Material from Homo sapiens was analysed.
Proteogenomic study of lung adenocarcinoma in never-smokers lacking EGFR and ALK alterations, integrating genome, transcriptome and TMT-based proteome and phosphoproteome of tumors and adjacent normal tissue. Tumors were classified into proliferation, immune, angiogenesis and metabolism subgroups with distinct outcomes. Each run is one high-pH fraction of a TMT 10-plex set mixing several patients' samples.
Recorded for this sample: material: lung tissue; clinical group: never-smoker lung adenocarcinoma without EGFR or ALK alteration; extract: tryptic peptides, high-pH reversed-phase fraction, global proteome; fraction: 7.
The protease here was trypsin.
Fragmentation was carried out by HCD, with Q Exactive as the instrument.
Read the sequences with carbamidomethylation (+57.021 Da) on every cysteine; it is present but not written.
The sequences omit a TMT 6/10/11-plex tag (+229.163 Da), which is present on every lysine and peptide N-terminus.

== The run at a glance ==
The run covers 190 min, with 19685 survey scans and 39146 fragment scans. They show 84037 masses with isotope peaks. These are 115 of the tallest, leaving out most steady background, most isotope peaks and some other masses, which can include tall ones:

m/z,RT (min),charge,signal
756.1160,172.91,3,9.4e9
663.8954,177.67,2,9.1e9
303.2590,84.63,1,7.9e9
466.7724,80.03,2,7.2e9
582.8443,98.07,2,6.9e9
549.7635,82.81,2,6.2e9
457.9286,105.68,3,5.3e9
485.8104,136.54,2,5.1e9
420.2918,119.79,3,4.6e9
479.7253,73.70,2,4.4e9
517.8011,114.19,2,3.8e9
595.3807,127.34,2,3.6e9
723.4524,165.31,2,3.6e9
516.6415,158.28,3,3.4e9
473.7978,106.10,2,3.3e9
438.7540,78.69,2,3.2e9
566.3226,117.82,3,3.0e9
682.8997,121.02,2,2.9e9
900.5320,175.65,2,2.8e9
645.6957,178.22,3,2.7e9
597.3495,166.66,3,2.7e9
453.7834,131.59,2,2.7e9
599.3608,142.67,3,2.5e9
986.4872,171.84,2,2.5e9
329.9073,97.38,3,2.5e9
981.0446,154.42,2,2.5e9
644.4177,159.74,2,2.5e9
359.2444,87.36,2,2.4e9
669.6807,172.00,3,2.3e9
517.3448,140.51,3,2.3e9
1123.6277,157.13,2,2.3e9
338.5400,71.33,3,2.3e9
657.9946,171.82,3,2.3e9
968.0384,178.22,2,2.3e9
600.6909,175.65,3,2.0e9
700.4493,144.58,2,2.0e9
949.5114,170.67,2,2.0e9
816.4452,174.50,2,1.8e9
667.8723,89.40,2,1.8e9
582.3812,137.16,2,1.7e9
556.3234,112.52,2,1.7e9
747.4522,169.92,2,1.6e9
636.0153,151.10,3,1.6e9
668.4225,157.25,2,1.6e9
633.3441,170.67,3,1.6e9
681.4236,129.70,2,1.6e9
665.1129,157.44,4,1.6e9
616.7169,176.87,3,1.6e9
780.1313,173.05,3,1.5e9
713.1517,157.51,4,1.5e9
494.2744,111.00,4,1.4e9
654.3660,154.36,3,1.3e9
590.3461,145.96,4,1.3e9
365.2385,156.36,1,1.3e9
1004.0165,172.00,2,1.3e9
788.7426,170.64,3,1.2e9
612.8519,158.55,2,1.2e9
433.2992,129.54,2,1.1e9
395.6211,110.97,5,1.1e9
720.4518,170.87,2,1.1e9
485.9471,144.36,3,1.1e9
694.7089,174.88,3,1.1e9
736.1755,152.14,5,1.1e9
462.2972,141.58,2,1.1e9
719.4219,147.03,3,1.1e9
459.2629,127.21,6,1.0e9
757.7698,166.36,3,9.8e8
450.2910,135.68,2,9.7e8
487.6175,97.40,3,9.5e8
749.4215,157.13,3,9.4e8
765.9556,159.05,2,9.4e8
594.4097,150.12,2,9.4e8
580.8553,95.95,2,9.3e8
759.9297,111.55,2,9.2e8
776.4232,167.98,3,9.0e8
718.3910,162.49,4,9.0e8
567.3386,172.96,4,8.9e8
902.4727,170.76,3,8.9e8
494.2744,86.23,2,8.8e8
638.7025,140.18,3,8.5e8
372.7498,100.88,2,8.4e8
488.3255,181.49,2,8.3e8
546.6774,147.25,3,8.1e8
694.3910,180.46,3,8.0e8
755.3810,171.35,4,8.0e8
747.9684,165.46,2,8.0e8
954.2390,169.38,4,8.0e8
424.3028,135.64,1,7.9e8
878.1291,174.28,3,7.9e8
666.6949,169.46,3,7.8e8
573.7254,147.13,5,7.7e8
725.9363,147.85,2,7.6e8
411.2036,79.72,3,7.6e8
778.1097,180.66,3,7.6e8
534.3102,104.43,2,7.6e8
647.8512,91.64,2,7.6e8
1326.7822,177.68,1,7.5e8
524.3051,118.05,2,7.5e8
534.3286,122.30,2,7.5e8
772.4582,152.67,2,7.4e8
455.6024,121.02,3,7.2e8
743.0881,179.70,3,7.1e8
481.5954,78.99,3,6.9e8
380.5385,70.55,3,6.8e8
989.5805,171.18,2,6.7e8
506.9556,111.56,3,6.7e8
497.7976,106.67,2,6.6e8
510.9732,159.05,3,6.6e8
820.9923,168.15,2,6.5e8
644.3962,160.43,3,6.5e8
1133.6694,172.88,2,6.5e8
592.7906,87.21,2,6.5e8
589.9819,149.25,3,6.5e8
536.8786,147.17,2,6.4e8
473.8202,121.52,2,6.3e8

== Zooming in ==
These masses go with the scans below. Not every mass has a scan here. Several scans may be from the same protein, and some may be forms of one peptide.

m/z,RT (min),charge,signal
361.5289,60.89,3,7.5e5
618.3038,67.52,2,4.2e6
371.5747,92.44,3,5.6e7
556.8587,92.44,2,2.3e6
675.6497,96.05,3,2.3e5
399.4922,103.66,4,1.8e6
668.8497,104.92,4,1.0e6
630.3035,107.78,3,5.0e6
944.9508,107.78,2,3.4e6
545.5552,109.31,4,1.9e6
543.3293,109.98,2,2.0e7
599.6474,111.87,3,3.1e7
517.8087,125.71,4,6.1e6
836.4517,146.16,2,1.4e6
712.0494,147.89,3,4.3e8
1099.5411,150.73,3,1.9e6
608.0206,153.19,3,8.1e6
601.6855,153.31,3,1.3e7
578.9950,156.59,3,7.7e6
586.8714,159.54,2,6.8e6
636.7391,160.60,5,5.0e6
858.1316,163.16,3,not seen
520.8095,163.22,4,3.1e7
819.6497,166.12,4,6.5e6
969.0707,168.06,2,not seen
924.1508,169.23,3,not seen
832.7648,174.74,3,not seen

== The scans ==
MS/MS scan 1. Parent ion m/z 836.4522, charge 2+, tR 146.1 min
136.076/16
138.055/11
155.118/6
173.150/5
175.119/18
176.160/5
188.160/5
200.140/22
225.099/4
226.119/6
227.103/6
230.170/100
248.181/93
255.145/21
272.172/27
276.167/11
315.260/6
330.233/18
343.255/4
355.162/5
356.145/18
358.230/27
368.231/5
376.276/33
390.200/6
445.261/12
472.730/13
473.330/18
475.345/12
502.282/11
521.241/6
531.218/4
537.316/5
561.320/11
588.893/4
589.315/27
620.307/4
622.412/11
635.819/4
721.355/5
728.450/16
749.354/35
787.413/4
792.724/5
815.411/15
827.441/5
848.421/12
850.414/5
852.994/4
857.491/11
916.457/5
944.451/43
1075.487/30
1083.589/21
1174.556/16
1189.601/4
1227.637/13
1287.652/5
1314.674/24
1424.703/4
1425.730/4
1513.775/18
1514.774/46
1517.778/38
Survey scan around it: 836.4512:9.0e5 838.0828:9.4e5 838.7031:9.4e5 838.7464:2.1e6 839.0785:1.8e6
Peak annotations:
175.119  y1 +R
272.172  y2 +P
728.450  y6
857.491  y7 +E
1083.589  y9 +PE
1227.637  y11 +GS
1314.674  y12 +S
358.230  b1 +Q
445.261  b2 +S
502.282  b3 +G
589.315  b4 +S
815.411  b6 +PE
944.451  b7 +E
1075.487  b8 +M
1174.556  b9 +V
1287.652  b10 +L
255.145  y2-17
368.231  y3-17
330.233  a1
561.320  a4
787.413  a6
916.457  a7
827.441  parent-18^2
356.145  internal PEE
230.170  tag ion
Candidate: QSGSPEEMVLLPR
Reliability: secure, 99%
From: Intermembrane lipid transfer protein VPS13C (VPS13C, Q709C8)

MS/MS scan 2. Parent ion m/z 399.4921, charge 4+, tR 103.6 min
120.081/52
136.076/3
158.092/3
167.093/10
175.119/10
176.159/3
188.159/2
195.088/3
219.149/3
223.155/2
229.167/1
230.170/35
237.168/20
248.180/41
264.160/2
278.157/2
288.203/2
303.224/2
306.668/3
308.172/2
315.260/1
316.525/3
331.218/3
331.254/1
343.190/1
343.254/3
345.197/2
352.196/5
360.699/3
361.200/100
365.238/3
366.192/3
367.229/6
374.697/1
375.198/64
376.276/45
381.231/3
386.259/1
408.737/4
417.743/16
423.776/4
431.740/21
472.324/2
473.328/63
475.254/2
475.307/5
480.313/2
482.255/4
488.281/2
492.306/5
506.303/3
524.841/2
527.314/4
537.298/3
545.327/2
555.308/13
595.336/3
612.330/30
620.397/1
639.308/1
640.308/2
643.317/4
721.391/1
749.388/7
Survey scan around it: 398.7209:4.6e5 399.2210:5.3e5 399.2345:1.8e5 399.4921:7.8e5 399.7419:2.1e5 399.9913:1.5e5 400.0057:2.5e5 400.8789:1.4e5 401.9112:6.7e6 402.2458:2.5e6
Peak annotations:
376.276  y1 +K
473.328  y2 +P
237.168  y2^2
620.397  y3 +F
331.218  b1 +T
555.308  b3 +SH
278.157  b3^2
612.330  b4 +G
306.668  b4^2
749.388  b5 +H
375.198  b5^2
431.740  b6^2 +L
488.281  b7^2 +I
537.298  b3-18
366.192  b5-18^2
303.224  a1
527.314  a3
721.391  a5
167.093  internal HG-28
195.088  internal HG
308.172  internal GHL
120.081  imm(F)
230.170  tag ion
Candidate: TSHGHLIFPK
Reliability: secure, 99%
From: Integrin alpha-2 (ITGA2, P17301)

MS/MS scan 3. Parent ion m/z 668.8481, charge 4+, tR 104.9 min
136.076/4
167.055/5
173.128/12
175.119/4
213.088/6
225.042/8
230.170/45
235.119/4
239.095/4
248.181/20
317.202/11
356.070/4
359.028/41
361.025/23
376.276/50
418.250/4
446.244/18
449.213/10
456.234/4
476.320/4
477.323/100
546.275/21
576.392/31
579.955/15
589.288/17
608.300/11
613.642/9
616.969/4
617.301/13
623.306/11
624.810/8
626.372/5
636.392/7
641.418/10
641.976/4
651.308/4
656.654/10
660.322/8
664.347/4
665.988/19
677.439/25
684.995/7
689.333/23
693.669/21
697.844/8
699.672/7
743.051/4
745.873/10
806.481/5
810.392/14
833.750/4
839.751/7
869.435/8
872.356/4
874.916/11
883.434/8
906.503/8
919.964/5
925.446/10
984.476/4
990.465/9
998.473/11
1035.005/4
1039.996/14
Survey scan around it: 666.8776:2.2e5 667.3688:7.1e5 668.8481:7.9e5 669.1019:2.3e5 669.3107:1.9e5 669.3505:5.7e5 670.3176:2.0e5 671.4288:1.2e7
Peak annotations:
376.276  y1 +K
477.323  y2 +T
576.392  y3 +V
677.439  y4 +T
806.481  y5 +E
743.051  y16^3
317.202  b1 +S
446.244  b2 +E
697.844  b9^2
546.275  b11^3 +IE
883.434  b12^2 +E
589.288  b12^3
998.473  b14^2 +TE
665.988  b14^3
699.672  b15^3 +T
919.964  y13-17^2
624.810  b8-17^2
689.333  b9-17^2
745.873  b10-17^2
810.392  b11-17^2
874.916  b12-17^2
925.446  b13-17^2
1039.996  b15-18^2
418.250  a2
664.347  parent-18^4
449.213  internal ERY
136.076  imm(Y)
230.170  tag ion
Candidate: SESRQERYEIEETETVTK
Reliability: secure, 99%
From: Caldesmon (CALD1, Q05682)

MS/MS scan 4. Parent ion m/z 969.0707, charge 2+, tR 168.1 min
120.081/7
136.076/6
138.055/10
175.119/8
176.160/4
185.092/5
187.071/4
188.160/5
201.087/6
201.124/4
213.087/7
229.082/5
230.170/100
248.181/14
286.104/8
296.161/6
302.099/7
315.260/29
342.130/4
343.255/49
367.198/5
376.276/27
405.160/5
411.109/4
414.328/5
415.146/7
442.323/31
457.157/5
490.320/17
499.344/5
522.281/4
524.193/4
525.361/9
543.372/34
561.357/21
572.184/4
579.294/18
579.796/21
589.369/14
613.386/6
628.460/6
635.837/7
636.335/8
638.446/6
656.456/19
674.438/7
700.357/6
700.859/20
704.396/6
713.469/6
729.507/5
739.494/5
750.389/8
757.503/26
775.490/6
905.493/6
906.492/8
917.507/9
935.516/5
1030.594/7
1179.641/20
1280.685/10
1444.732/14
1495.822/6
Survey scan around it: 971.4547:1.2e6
Peak annotations:
376.276  y1 +K
490.320  y2 +N
561.357  y3 +A
674.438  y4 +I
775.490  y5 +T
935.516  y6 +C
1179.641  y8 +PF
1280.685  y9 +T
343.255  b1 +I
442.323  b2 +V
543.372  b3 +T
656.456  b4 +L
757.503  b5 +T
917.507  y6-18
525.361  b3-18
638.446  b4-18
739.494  b5-18
315.260  a1
414.328  a2
628.460  a4
729.507  a5
201.124  internal VT
405.160  internal PFC
120.081  imm(F)
230.170  tag ion
Candidate: IVTLTPFCTIANK with an M+1 precursor
Reliability: secure, 99%
From: Intermembrane lipid transfer protein VPS13C (VPS13C, Q709C8)

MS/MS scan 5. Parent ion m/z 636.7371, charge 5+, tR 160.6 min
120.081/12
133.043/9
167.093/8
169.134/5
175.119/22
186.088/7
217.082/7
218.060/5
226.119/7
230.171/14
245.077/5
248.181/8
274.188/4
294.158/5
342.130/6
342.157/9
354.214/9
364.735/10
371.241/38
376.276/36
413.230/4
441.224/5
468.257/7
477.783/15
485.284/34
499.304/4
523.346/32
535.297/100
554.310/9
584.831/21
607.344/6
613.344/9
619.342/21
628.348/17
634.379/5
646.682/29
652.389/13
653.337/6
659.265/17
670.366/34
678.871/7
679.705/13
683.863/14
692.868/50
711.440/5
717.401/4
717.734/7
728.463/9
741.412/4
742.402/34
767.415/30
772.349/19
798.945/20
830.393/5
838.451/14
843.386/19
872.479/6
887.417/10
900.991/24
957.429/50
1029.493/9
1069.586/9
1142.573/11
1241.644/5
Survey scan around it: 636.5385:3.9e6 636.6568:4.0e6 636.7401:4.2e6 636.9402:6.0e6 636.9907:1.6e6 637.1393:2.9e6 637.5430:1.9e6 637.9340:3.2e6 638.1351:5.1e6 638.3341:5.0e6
Peak annotations:
175.119  y1 +R
274.188  y2 +V
371.241  y3 +P
485.284  y4 +N
613.344  y5 +Q
670.366  y6 +G
830.393  y7 +C
887.417  y8 +G
1029.493  y10 +AA
1142.573  y11 +L
1241.644  y12 +V
728.463  b5
364.735  b5^2
477.783  b7^2 +PE
1069.586  b8 +D
535.297  b8^2
584.831  b9^2 +V
628.348  b10^2 +S
692.868  b11^2 +E
742.402  b12^2 +V
798.945  b13^2 +I
872.479  b14^2 +F
900.991  b15^2 +G
646.682  b16^3 +H
679.705  b17^3 +V
717.401  b18^3 +L
354.214  y3-17
468.257  y4-17
653.337  y6-17
711.440  b5-17
619.342  b10-18^2
683.863  b11-18^2
186.088  internal GQ
217.082  internal SE
218.060  internal GC
245.077  internal ED
294.158  internal GHV
342.130  internal PED
342.157  internal FGH
441.224  internal FGHV
120.081  imm(F)
133.043  imm(C(cam))
230.171  tag ion
717.734  b18^3 M+1
Candidate: RATVAPEDVSEVIFGHVLAAGCGQNPVR with an M+1 precursor
Reliability: secure, 99%
From: Acetyl-CoA acetyltransferase, cytosolic (ACAT2, Q9BWD1)

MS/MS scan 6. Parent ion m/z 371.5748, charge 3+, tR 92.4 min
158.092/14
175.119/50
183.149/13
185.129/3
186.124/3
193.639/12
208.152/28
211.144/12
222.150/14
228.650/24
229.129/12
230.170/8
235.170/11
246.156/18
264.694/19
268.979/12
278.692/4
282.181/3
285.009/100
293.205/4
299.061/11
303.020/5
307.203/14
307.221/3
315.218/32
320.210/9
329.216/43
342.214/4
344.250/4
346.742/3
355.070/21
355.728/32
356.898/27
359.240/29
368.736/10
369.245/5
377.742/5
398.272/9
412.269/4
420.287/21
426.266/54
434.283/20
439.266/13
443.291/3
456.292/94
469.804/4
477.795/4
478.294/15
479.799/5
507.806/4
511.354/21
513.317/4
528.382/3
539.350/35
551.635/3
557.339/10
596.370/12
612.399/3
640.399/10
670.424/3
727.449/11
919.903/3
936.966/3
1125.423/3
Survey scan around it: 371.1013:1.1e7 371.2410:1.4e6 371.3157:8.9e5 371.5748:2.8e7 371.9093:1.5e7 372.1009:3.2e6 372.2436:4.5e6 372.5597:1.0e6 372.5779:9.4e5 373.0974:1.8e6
Peak annotations:
175.119  y1 +R
246.156  y2 +A
359.240  y3 +L
456.292  y4 +P
228.650  y4^2
557.339  y5 +T
670.424  y6 +L
727.449  y7 +G
193.639  b1^2 +R
443.291  b2 +G
222.150  b2^2
278.692  b3^2 +L
329.216  b4^2 +T
377.742  b5^2 +P
434.283  b6^2 +L
469.804  b7^2 +A
158.092  y1-17
229.129  y2-17
342.214  y3-17
439.266  y4-17
426.266  b2-17
539.350  b3-17
640.399  b4-17
320.210  b4-18^2
368.736  b5-18^2
528.382  a3
183.149  internal PL-28
185.129  internal LA
211.144  internal PL
282.181  internal PLA
230.170  tag ion
Candidate: RGLTPLAR
Reliability: secure, 99%
From: Acetyl-CoA acetyltransferase, cytosolic (ACAT2, Q9BWD1)

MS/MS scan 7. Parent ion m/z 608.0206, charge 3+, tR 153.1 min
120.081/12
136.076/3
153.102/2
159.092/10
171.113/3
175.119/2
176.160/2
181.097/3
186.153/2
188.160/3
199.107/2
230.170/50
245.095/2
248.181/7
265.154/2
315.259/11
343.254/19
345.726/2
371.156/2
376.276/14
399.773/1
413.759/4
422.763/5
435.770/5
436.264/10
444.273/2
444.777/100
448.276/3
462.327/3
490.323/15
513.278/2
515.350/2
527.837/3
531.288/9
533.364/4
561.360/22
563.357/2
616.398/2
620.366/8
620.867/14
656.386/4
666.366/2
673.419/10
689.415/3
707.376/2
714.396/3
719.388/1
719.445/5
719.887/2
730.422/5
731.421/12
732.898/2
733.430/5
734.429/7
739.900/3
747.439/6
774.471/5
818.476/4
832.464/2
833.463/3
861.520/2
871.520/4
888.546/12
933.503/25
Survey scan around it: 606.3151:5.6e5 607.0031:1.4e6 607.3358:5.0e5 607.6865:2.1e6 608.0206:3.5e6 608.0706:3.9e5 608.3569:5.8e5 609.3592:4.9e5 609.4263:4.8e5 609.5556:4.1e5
Peak annotations:
376.276  y1 +K
345.726  y4^2 +GTR
888.546  y6 +PT
444.777  y6^2
666.366  y10^2
739.900  y11^2 +F
343.254  b1 +L
490.323  b2 +F
561.360  b3 +A
747.439  b4 +W
818.476  b5 +A
933.503  b6 +D
515.350  y2-17
616.398  y3-17
673.419  y4-17
774.471  y5-17
871.520  y6-17
435.770  y6-18^2
436.264  y6-17^2
315.259  a1
462.327  a2
533.364  a3
719.445  a4
171.113  internal PT-28
181.097  internal PT-18
199.107  internal PT
371.156  internal DPTG
513.278  internal PTGTR
120.081  imm(F)
159.092  imm(W)
230.170  tag ion
Candidate: LFAWADPTGTRK with an M+1 precursor
Reliability: secure, 99%
From: Intermembrane lipid transfer protein VPS13C (VPS13C, Q709C8)

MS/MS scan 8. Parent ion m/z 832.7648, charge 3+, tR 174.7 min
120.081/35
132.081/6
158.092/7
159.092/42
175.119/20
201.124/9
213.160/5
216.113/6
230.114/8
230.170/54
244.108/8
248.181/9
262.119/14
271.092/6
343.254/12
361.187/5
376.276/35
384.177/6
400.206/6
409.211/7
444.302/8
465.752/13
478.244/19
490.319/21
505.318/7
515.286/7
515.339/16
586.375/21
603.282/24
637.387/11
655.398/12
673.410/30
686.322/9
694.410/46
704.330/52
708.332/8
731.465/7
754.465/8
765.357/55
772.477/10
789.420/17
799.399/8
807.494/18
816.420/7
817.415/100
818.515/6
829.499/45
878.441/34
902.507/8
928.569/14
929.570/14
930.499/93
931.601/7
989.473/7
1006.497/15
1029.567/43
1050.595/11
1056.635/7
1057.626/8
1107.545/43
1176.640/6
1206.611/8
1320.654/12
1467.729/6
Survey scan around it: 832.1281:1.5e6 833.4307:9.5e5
Peak annotations:
175.119  y1 +R
478.244  y4 +ATM
708.332  y6 +TE
765.357  y7 +G
878.441  y8 +L
1006.497  y9 +Q
1107.545  y10 +T
1206.611  y11 +V
1320.654  y12 +N
1467.729  y13 +F
603.282  b3 +EED
704.330  b4 +T
817.415  b5 +I
930.499  b6 +L
1029.567  b7 +V
1176.640  b8 +F
158.092  y1-17
989.473  y9-17
686.322  b4-18
799.399  b5-18
789.420  a5
902.507  a6
201.124  internal VT
213.160  internal LV
230.114  internal TQ
262.119  internal FN
361.187  internal VFN
120.081  imm(F)
230.170  tag ion
Candidate: EEDTILVFNVTQLGTEATMR
Reliability: secure, 99%
From: Intermembrane lipid transfer protein VPS13C (VPS13C, Q709C8)

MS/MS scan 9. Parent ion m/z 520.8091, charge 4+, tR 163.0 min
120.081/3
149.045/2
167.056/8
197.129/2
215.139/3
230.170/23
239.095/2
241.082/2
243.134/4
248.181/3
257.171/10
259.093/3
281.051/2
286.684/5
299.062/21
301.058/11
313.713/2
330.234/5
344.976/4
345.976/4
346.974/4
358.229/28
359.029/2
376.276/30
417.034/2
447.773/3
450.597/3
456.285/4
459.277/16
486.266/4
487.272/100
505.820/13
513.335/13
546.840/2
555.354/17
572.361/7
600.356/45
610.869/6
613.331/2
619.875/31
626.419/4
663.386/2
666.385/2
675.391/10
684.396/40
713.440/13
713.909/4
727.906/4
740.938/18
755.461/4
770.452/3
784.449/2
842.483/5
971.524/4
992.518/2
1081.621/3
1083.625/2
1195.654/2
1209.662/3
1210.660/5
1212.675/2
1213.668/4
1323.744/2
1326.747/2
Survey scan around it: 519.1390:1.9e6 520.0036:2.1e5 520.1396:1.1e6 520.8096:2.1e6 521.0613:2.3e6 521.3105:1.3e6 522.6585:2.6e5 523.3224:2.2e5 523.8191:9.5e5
Peak annotations:
376.276  y1 +K
513.335  y2 +H
257.171  y2^2
626.419  y3 +L
313.713  y3^2
755.461  y4 +E
456.285  y5^2 +R
505.820  y6^2 +V
555.354  y7^2 +V
619.875  y8^2 +E
684.396  y9^2 +E
740.938  y10^2 +L
358.229  b1 +Q
487.272  b2 +E
600.356  b3 +I
713.440  b4 +L
842.483  b5 +E
971.524  b6 +E
663.386  b9^2 +VVR
727.906  b10^2 +E
784.449  b11^2 +L
447.773  y5-17^2
546.840  y7-17^2
610.869  y8-18^2
675.391  y9-18^2
330.234  a1
459.277  a2
572.361  a3
215.139  internal EI-28
241.082  internal EE-18
243.134  internal EI
259.093  internal EE
230.170  tag ion
Candidate: QEILEEVVRELHK
Reliability: secure, 99%
From: Ena/VASP-like protein (EVL, Q9UI08)

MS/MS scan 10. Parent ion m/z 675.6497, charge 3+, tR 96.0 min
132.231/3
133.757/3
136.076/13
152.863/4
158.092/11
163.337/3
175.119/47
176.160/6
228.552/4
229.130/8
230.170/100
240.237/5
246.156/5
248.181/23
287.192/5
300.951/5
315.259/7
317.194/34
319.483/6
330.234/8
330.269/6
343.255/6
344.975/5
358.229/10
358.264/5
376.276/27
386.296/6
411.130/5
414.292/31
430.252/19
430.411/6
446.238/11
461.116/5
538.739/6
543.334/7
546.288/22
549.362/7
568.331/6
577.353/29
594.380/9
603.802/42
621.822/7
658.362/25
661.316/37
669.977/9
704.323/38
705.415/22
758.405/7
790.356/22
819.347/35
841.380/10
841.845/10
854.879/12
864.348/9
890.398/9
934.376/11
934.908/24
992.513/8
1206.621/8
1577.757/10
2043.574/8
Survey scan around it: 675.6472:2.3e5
Peak annotations:
175.119  y1 +R
246.156  y2 +A
317.194  y3 +A
446.238  y4 +E
704.323  y6 +EE
819.347  y7 +D
934.376  y8 +D
841.845  y14^2
343.255  b1 +I
414.292  b2 +A
577.353  b3 +Y
705.415  b4 +Q
546.288  b7^2 +RN[Deamidated]D
603.802  b8^2 +D
661.316  b9^2 +D
790.356  b11^2 +EE
854.879  b12^2 +E
890.398  b13^2 +A
158.092  y1-17
229.130  y2-17
315.259  a1
386.296  a2
549.362  a3
669.977  parent-17^3
461.116  internal N[Deamidated]DDD
136.076  imm(Y)
230.170  tag ion
Candidate: IAYQRN[Deamidated]DDDEEEAAR
Reliability: probable, 90%
From: Caldesmon (CALD1, Q05682)

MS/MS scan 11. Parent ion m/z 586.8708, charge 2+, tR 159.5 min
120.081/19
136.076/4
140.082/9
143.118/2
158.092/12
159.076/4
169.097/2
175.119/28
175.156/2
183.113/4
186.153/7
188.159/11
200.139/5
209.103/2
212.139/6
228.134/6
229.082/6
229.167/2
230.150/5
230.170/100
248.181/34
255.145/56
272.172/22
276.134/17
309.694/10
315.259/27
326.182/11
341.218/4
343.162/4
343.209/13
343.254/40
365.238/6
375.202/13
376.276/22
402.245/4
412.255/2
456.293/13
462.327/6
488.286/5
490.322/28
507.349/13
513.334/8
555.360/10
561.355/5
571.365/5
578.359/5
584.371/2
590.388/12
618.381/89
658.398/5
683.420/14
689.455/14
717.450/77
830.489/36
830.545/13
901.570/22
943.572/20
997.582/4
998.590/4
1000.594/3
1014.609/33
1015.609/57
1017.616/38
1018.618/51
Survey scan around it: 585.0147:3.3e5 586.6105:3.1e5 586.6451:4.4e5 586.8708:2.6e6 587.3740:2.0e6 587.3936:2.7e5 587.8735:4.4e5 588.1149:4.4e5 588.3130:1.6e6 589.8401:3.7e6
Peak annotations:
175.119  y1 +R
272.172  y2 +P
343.209  y3 +A
456.293  y4 +L
555.360  y5 +V
683.420  y6 +Q
830.489  y7 +F
343.254  b1 +L
490.322  b2 +F
618.381  b3 +Q
717.450  b4 +V
901.570  b6 +LA
158.092  y1-17
255.145  y2-17
326.182  y3-17
315.259  a1
462.327  a2
590.388  a3
689.455  a4
578.359  parent-17^2
169.097  internal AP
200.139  internal QV-28
228.134  internal QV
276.134  internal FQ
341.218  internal QVL
375.202  internal FQV
412.255  internal QVLA
488.286  internal FQVL
120.081  imm(F)
230.170  tag ion
Candidate: LFQVLAPR
Reliability: secure, 99%
From: Large ribosomal subunit protein bL17m (MRPL17, Q9NRX2)

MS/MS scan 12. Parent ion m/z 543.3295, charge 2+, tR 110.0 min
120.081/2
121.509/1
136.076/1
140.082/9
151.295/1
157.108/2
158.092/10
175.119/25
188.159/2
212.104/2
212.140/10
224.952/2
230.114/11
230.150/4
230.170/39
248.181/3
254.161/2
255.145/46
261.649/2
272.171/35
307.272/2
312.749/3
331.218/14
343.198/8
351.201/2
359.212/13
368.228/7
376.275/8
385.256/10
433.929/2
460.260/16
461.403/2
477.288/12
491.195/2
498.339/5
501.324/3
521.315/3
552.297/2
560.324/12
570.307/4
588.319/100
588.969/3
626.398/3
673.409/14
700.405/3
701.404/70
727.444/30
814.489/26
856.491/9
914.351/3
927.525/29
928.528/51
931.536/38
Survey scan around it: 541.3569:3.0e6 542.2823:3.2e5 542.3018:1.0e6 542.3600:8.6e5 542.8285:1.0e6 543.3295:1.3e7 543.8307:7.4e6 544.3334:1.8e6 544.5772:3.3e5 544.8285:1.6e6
Peak annotations:
175.119  y1 +R
272.171  y2 +P
385.256  y3 +L
498.339  y4 +I
626.398  y5 +Q
727.444  y6 +T
359.212  b1 +E
460.260  b2 +T
588.319  b3 +Q
701.404  b4 +I
814.489  b5 +L
157.108  y1-18
158.092  y1-17
254.161  y2-18
255.145  y2-17
368.228  y3-17
570.307  b3-18
331.218  a1
560.324  a3
673.409  a4
212.104  internal TQ-18
230.114  internal TQ
343.198  internal TQI
230.170  tag ion
Candidate: ETQILPR
Reliability: secure, 99%
From: Intermembrane lipid transfer protein VPS13C (VPS13C, Q709C8)

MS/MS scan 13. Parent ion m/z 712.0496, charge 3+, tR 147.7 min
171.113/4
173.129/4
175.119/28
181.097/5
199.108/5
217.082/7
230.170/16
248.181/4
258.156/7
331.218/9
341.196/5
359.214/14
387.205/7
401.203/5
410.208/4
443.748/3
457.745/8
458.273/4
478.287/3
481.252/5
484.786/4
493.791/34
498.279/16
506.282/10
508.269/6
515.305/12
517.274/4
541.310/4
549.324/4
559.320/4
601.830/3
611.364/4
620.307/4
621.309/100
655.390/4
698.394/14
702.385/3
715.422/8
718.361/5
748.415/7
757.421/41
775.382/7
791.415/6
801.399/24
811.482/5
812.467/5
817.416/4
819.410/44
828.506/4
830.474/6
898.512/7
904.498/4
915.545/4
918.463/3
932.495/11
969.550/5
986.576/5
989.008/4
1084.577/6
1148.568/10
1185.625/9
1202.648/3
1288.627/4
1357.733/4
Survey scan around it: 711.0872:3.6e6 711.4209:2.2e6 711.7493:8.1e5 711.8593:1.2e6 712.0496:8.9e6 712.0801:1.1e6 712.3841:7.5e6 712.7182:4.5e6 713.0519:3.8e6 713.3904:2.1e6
Peak annotations:
175.119  y1 +R
331.218  y2 +R
515.305  y4 +PS
258.156  y4^2
715.422  y6 +SL
828.506  y7 +L
915.545  y8 +S
458.273  y8^2
986.576  y9 +A
493.791  y9^2
1202.648  y11 +TD
601.830  y11^2
757.421  y14^2 +PTI
359.214  b1 +E
506.282  b2 +F
621.309  b3 +D
718.361  b4 +P
819.410  b5 +T
932.495  b6 +I
1148.568  b8 +TD
498.279  y4-17
611.364  y5-17
698.394  y6-17
811.482  y7-17
898.512  y8-17
969.550  y9-17
484.786  y9-18^2
1084.577  y10-17
1185.625  y11-17
748.415  y14-18^2
801.399  b5-18
1288.627  b10-18
478.287  a2
791.415  a5
904.498  a6
171.113  internal PT-28
181.097  internal PT-18
199.108  internal PT
217.082  internal TD
341.196  internal PSR
401.203  internal ITDA
230.170  tag ion
Candidate: EFDPTITDASLSLPSRR
Reliability: secure, 99%
From: Caldesmon (CALD1, Q05682)

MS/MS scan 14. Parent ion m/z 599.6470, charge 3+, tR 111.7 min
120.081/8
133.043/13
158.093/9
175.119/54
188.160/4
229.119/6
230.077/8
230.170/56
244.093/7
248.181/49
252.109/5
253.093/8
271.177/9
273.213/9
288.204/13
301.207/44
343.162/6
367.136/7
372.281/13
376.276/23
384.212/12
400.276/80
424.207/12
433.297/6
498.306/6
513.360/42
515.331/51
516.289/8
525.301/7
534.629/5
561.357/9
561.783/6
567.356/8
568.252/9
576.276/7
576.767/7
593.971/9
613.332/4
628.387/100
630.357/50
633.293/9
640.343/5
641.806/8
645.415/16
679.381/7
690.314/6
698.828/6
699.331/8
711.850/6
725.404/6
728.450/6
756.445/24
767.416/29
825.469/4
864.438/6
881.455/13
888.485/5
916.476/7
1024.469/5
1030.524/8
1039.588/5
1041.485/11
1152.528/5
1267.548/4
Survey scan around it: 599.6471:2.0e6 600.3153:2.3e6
Peak annotations:
175.119  y1 +R
288.204  y2 +L
515.331  y4 +NI
630.357  y5 +D
767.416  y6 +H
384.212  y6^2
881.455  y7 +N
1041.485  y8 +C
699.331  y11^2 +IDQ
301.207  b1 +A
400.276  b2 +V
513.360  b3 +I
628.387  b4 +D
756.445  b5 +Q
916.476  b6 +C
1030.524  b7 +N
641.806  b9^2 +HD
698.828  b10^2 +N
158.093  y1-17
271.177  y2-17
498.306  y4-17
613.332  y5-17
864.438  y7-17
1024.469  y8-17
1152.528  y9-17
576.276  y9-18^2
576.767  y9-17^2
1267.548  y10-17
633.293  b9-17^2
690.314  b10-17^2
273.213  a1
372.281  a2
728.450  a5
888.485  a6
593.971  parent-17^3
229.119  internal ID
230.077  internal DN
244.093  internal DQ
252.109  internal NH
253.093  internal HD
343.162  internal DNI
367.136  internal NHD
133.043  imm(C(cam))
230.170  tag ion
Candidate: AVIDQCNHDNILR
Reliability: secure, 99%
From: Integrin alpha-2 (ITGA2, P17301)

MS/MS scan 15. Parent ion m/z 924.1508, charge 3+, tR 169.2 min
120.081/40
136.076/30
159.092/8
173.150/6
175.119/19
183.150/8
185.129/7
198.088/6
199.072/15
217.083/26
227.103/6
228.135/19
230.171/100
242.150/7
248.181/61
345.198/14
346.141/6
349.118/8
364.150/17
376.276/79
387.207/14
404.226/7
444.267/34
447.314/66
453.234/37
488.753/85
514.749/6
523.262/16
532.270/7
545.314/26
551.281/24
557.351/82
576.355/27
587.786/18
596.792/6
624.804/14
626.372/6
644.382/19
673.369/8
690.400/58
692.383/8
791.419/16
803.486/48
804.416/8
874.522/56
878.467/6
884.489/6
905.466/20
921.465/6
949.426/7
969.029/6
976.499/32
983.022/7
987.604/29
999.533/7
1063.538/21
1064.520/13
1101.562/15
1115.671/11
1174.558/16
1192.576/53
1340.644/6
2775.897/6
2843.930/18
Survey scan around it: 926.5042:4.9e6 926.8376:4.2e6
Peak annotations:
376.276  y1 +K
447.314  y2 +A
576.355  y3 +E
690.400  y4 +N
803.486  y5 +L
874.522  y6 +A
987.604  y7 +I
1115.671  y8 +Q
345.198  b1 +D
444.267  b2 +V
557.351  b3 +I
644.382  b4 +S
791.419  b5 +M[Oxidation]
905.466  b6 +N
976.499  b7 +A
1063.538  b8 +S
1192.576  b9 +E
673.369  y4-17
626.372  b4-18
999.533  b8-64
1174.558  b9-18
185.129  internal IA
199.072  internal SE-18
217.083  internal SE
228.135  internal VQ
242.150  internal QI
346.141  internal SEF-18
349.118  internal SM[Oxidation]N
364.150  internal SEF
120.081  imm(F)
230.171  tag ion
Candidate: DVISM[Oxidation]NASEFSEVQIALNEAK with an M+1 precursor
Reliability: secure, 99%
From: Transport and Golgi organization protein 1 homolog (MIA3, Q5JRA6)

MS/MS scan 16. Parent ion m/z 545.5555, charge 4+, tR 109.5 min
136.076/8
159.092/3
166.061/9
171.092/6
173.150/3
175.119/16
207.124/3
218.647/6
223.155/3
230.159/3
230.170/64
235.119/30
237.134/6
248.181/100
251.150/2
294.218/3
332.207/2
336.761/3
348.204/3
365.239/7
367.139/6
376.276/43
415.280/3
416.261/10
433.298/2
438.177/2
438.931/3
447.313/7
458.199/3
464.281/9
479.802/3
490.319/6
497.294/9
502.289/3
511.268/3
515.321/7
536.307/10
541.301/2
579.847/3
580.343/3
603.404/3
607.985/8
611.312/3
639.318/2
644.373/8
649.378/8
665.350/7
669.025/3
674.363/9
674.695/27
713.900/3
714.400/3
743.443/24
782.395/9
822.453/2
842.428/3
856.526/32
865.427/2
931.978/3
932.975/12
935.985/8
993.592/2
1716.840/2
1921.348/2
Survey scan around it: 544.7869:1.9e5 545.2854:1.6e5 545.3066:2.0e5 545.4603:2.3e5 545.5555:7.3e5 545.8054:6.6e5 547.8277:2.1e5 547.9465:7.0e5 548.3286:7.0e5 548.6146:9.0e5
Peak annotations:
376.276  y1 +K
536.307  y2 +C
665.350  y3 +E
865.427  y5 +EA
511.268  y6^2 +R
611.312  y8^2 +AE
294.218  b1^2 +K
415.280  b3^2 +IE
479.802  b4^2 +E
515.321  b5^2 +A
579.847  b6^2 +E
438.931  b7^3 +R
822.453  b10^2 +EAE
649.378  b7-17^2
713.900  b8-17^2
541.301  parent-17^4
230.170  tag ion
580.343  b6^2 M+1
714.400  b8-17^2 M+1
Candidate: KIEEAEREAECK
Reliability: secure, 99%
From: Ubiquitin-associated protein 1 (UBAP1, Q9NZ09)

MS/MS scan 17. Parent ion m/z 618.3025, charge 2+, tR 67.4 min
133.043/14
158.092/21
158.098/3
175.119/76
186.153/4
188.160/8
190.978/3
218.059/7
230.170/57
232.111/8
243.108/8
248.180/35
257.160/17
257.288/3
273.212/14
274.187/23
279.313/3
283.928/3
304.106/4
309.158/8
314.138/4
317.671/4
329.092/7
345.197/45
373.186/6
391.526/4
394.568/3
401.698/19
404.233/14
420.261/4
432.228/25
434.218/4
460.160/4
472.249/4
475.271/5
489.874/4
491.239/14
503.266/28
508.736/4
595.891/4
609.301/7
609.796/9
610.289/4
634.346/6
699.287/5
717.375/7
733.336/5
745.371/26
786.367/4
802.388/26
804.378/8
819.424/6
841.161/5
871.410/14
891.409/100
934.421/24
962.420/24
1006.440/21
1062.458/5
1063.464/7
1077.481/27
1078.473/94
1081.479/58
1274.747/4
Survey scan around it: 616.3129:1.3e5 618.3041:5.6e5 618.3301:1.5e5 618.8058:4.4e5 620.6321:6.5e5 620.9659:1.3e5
Peak annotations:
175.119  y1 +R
274.187  y2 +V
434.218  y3 +C
491.239  y4 +G
733.336  y6 +NQ
804.378  y7 +A
891.409  y8 +S
345.197  b1 +D
432.228  b2 +S
503.266  b3 +A
745.371  b5 +NQ
802.388  b6 +G
962.420  b7 +C
158.092  y1-17
257.160  y2-17
404.233  a2
475.271  a3
717.375  a5
934.421  a7
609.301  parent-18^2
609.796  parent-17^2
218.059  internal GC
243.108  internal NQ
460.160  internal NQGC
133.043  imm(C(cam))
230.170  tag ion
Candidate: DSANQGCVR
Reliability: secure, 99%
From: Intermembrane lipid transfer protein VPS13C (VPS13C, Q709C8)

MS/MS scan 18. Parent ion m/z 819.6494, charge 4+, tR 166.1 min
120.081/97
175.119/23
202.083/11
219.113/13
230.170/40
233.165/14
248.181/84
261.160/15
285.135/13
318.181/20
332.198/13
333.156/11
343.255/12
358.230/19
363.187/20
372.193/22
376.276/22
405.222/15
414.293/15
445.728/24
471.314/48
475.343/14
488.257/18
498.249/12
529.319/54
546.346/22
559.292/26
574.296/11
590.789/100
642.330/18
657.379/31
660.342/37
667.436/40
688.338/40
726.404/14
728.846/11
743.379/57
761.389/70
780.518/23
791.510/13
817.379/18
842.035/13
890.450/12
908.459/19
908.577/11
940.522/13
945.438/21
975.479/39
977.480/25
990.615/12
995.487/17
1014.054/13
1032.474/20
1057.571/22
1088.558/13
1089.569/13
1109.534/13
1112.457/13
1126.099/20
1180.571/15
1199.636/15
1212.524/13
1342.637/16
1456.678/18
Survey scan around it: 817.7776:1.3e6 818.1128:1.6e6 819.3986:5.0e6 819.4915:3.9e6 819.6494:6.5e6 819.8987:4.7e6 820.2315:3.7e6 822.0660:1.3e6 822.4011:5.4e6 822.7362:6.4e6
Peak annotations:
175.119  y1 +R
574.296  y5
688.338  y7 +GG
817.379  y8 +E
945.438  y9 +Q
1032.474  y10 +S
488.257  b2 +EE
559.292  b3 +A
660.342  b4 +T
761.389  b5 +T
908.459  b6 +F
995.487  b7 +S
1109.534  b8 +N
1180.571  b9 +A
1342.637  y13-64
1456.678  y14-64
642.330  b4-18
743.379  b5-18
890.450  b6-18
977.480  b7-18
332.198  internal LFA
120.081  imm(F)
230.170  tag ion
Candidate: EEATTFSNAMLFALNIM[Oxidation]NSQEGGPSSQR
Reliability: uncertain, 55%
Also possible: EEATTFSNAM[Oxidation]LFALNIMNSQEGGPSSQR (outside chance, 35%)
Too few site-determining ions to place the modification firmly.
From: Ena/VASP-like protein (EVL, Q9UI08)

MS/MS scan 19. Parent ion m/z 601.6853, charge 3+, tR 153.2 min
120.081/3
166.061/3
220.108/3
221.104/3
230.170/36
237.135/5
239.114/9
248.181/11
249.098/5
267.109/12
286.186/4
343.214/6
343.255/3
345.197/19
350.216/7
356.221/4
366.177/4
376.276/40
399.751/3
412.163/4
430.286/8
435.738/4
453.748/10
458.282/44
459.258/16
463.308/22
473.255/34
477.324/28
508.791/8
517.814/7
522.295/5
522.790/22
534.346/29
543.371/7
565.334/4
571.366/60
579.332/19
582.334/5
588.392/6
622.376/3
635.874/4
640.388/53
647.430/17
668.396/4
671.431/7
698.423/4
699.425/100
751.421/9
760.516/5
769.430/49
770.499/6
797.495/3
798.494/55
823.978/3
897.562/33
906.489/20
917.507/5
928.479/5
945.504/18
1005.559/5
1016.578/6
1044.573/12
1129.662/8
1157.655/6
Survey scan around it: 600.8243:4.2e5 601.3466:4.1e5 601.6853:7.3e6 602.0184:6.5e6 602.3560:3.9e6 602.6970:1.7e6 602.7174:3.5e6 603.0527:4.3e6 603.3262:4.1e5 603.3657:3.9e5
Peak annotations:
376.276  y1 +K
477.324  y2 +T
640.388  y3 +Y
769.430  y4 +E
906.489  y5 +H
453.748  y5^2
1005.559  y6 +V
345.197  b1 +D
458.282  b2 +L
571.366  b3 +I
699.425  b4 +Q
798.494  b5 +V
897.562  b6 +V
517.814  b7^2 +H
582.334  b8^2 +E
622.376  y3-18
751.421  y4-18
430.286  a2
543.371  a3
671.431  a4
770.499  a5
237.135  internal VH
239.114  internal HE-28
249.098  internal HE-18
267.109  internal HE
366.177  internal VHE
230.170  tag ion
Candidate: DLIQVVHEYTK
Reliability: secure, 99%
From: Transport and Golgi organization protein 1 homolog (MIA3, Q5JRA6)
Probably co-isolated: VRAEMEVLLASK, 3+, precursor 602.03. Ions: y2 463.308, y3 534.346, y4 647.430, y5 760.516, b6 945.504, b7 1044.573, b8 1157.655

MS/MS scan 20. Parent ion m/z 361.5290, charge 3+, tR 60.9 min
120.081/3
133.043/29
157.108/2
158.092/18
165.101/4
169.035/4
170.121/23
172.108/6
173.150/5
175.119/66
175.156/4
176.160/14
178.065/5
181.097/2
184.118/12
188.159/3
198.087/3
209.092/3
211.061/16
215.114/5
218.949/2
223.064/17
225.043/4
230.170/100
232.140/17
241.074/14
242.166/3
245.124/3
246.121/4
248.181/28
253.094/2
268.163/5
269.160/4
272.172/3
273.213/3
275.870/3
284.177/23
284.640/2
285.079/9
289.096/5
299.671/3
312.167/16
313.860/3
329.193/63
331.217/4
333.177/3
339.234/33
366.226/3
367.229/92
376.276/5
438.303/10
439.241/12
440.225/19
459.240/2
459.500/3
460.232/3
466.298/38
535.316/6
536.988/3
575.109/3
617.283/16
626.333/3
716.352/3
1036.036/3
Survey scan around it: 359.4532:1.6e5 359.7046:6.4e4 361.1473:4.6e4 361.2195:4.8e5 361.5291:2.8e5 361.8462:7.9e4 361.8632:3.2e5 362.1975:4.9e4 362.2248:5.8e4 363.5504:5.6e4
Peak annotations:
175.119  y1 +R
232.140  y2 +G
329.193  y3 +P
165.101  y3^2
617.283  y5 +CQ
716.352  y6 +V
367.229  b1 +H
184.118  b1^2
466.298  b2 +V
626.333  b3 +C
157.108  y1-18
158.092  y1-17
215.114  y2-17
312.167  y3-17
439.241  y4-18
440.225  y4-17
339.234  a1
438.303  a2
289.096  internal CQ
133.043  imm(C(cam))
230.170  tag ion
Candidate: HVCQPGR
Reliability: secure, 99%
From: Zinc finger MIZ domain-containing protein 2 (ZMIZ2, Q8NF64) (or a close relative)

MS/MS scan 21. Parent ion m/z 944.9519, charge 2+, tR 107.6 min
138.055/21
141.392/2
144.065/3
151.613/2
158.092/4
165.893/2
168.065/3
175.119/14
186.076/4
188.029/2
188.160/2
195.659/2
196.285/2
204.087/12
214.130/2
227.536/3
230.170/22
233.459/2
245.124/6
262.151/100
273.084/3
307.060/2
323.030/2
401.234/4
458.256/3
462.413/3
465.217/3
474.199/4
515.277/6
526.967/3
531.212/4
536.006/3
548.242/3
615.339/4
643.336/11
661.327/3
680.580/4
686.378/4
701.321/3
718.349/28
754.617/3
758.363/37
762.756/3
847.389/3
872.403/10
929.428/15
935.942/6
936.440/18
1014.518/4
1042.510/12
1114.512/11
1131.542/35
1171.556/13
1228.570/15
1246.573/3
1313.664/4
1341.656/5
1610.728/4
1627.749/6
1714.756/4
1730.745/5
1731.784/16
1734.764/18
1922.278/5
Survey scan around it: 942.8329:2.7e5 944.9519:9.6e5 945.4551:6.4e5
Peak annotations:
175.119  y1 +R
262.151  y2 +S
548.242  y5 +GND
661.327  y6 +L
718.349  y7 +G
847.389  y8 +E
1131.542  y11 +NGL
1246.573  y12 +D
401.234  b3 +GGG
458.256  b4 +G
515.277  b5 +G
643.336  b6 +Q
758.363  b7 +D
872.403  b8 +N
929.428  b9 +G
1042.510  b10 +L
1171.556  b11 +E
1228.570  b12 +G
1341.656  b13 +L
1627.749  b16 +GND
158.092  y1-17
245.124  y2-17
474.199  y4-17
531.212  y5-17
701.321  y7-17
1114.512  y11-17
1610.728  b16-17
615.339  a6
1014.518  a10
1313.664  a13
935.942  parent-18^2
936.440  parent-17^2
230.170  tag ion
Candidate: GGGGGQDNGLEGLGNDSR
Reliability: secure, 99%
From: U1 small nuclear ribonucleoprotein 70 kDa (SNRNP70, P08621)

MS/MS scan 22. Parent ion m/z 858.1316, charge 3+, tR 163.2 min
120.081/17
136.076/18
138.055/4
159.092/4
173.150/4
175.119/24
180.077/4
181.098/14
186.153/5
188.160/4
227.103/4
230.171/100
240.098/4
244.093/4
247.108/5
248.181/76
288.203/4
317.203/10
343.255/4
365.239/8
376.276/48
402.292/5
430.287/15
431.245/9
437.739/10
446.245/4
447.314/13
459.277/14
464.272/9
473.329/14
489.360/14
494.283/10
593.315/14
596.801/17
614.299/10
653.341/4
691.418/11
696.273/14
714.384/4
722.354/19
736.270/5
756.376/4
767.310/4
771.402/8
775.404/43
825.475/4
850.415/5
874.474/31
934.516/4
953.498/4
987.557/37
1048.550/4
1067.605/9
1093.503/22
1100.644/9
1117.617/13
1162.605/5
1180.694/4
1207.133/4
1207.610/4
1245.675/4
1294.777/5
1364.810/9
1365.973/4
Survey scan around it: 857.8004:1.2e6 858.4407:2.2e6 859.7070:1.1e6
Peak annotations:
376.276  y1 +K
489.360  y2 +L
691.418  y4 +SD
446.245  b2 +DT
775.404  b5 +ITD
874.474  b6 +V
987.557  b7 +L
1100.644  b8 +L
614.299  y8-18^2
317.203  a1
136.076  imm(Y)
230.171  tag ion
Candidate: DTITDVLLVGAPM[Oxidation]YM[Oxidation]SDLK
Reliability: probable, 90%
From: Integrin alpha-2 (ITGA2, P17301)

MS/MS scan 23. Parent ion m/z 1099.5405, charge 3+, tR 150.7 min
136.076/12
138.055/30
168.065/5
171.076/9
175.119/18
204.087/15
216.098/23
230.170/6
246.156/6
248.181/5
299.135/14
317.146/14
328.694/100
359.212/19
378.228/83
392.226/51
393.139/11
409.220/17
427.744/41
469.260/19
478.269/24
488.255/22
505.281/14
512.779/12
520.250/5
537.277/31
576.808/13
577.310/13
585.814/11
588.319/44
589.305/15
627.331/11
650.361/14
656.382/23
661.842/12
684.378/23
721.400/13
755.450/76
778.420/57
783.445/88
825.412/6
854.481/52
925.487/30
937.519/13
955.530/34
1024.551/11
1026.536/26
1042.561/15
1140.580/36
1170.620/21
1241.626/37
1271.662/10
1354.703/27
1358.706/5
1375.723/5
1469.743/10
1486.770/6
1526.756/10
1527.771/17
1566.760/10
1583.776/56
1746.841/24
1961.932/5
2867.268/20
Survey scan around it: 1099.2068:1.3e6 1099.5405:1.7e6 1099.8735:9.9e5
Peak annotations:
175.119  y1 +R
246.156  y2 +A
409.220  y3 +Y
537.277  y4 +Q
650.361  y5 +I
721.400  y6 +A
778.420  y7 +G
925.487  y8 +F
1026.536  y9 +T
1140.580  y10 +N
1241.626  y11 +T
1354.703  y12 +L
1469.743  y13 +D
1526.756  y14 +G
1583.776  y15 +G
1746.841  y16 +Y
1961.932  y18 +SQ
359.212  b1 +E
488.255  b2 +E
520.250  y4-17
1566.760  y15-17
684.378  b4-64
783.445  b5-64
854.481  b6-64
955.530  b7-64
1042.561  b8-64
1170.620  b9-64
1271.662  b10-64
1358.706  b11-64
299.135  internal TSQ-18
317.146  internal TSQ
393.139  internal YGGD
136.076  imm(Y)
230.170  tag ion
1527.771  y14 M+1
Candidate: EEM[Oxidation]IVATSQTSQYGGDLTNTFGAIQYAR
Reliability: secure, 99%
From: Integrin alpha-2 (ITGA2, P17301)

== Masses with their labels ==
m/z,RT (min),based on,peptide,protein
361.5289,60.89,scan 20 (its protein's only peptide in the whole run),HVCQPGR,ZMIZ2 (or a close relative) (rests on one peptide)
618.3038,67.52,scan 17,DSANQGCVR,VPS13C
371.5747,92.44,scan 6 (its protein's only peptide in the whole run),RGLTPLAR,ACAT2 (rests on one peptide)
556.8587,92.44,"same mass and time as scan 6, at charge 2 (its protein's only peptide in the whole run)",RGLTPLAR,ACAT2 (rests on one peptide)
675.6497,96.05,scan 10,IAYQRN[Deamidated]DDDEEEAAR,CALD1
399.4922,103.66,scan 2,TSHGHLIFPK,ITGA2
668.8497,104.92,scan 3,SESRQERYEIEETETVTK,CALD1
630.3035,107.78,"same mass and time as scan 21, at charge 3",GGGGGQDNGLEGLGNDSR,SNRNP70
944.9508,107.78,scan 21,GGGGGQDNGLEGLGNDSR,SNRNP70
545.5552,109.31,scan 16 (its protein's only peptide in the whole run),KIEEAEREAECK,UBAP1 (rests on one peptide)
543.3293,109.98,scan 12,ETQILPR,VPS13C
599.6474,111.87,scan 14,AVIDQCNHDNILR,ITGA2
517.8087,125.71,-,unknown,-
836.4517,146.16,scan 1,QSGSPEEMVLLPR,VPS13C
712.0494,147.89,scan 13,EFDPTITDASLSLPSRR,CALD1
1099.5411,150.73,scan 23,EEM[Oxidation]IVATSQTSQYGGDLTNTFGAIQYAR,ITGA2
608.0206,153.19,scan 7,LFAWADPTGTRK with an M+1 precursor,VPS13C
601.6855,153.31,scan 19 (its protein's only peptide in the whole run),DLIQVVHEYTK,MIA3 (rests on one peptide)
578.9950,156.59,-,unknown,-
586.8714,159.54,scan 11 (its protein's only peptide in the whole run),LFQVLAPR,MRPL17 (rests on one peptide)
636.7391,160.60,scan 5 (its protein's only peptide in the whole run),RATVAPEDVSEVIFGHVLAAGCGQNPVR with an M+1 precursor,ACAT2 (rests on one peptide)
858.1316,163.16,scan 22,DTITDVLLVGAPM[Oxidation]YM[Oxidation]SDLK,ITGA2
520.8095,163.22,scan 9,QEILEEVVRELHK,EVL
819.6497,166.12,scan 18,EEATTFSNAMLFALNIM[Oxidation]NSQEGGPSSQR (site uncertain),EVL
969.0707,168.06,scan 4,IVTLTPFCTIANK with an M+1 precursor,VPS13C
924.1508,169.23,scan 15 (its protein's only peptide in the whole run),DVISM[Oxidation]NASEFSEVQIALNEAK with an M+1 precursor,MIA3 (rests on one peptide)
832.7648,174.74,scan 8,EEDTILVFNVTQLGTEATMR,VPS13C

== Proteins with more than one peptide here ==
- Scans 1, 4, 7, 8, 12 and 17: 6 peptides of Intermembrane lipid transfer protein VPS13C (VPS13C, Q709C8). These scans cover residues 930-949, 2078-2084, 2865-2877, 2992-3004, 3008-3019 and 3701-3709 of its 3753 residues.
- Scans 2, 14, 22 and 23: 4 peptides of Integrin alpha-2 (ITGA2, P17301). These scans cover residues 233-260, 294-306, 412-421 and 503-521 of its 1181 residues.
- Scans 3, 10 and 13: 3 peptides of Caldesmon (CALD1, Q05682). These scans cover residues 25-39, 120-136 and 153-170 of its 793 residues.
- Scans 5 and 6: 2 peptides of Acetyl-CoA acetyltransferase, cytosolic (ACAT2, Q9BWD1). These scans cover residues 44-71 and 272-279 of its 397 residues.
- Scans 9 and 18: 2 peptides of Ena/VASP-like protein (EVL, Q9UI08). These scans cover residues 96-123 and 385-397 of its 416 residues.
- Scans 15 and 19: 2 peptides of Transport and Golgi organization protein 1 homolog (MIA3, Q5JRA6). These scans cover residues 100-110 and 1316-1336 of its 1907 residues.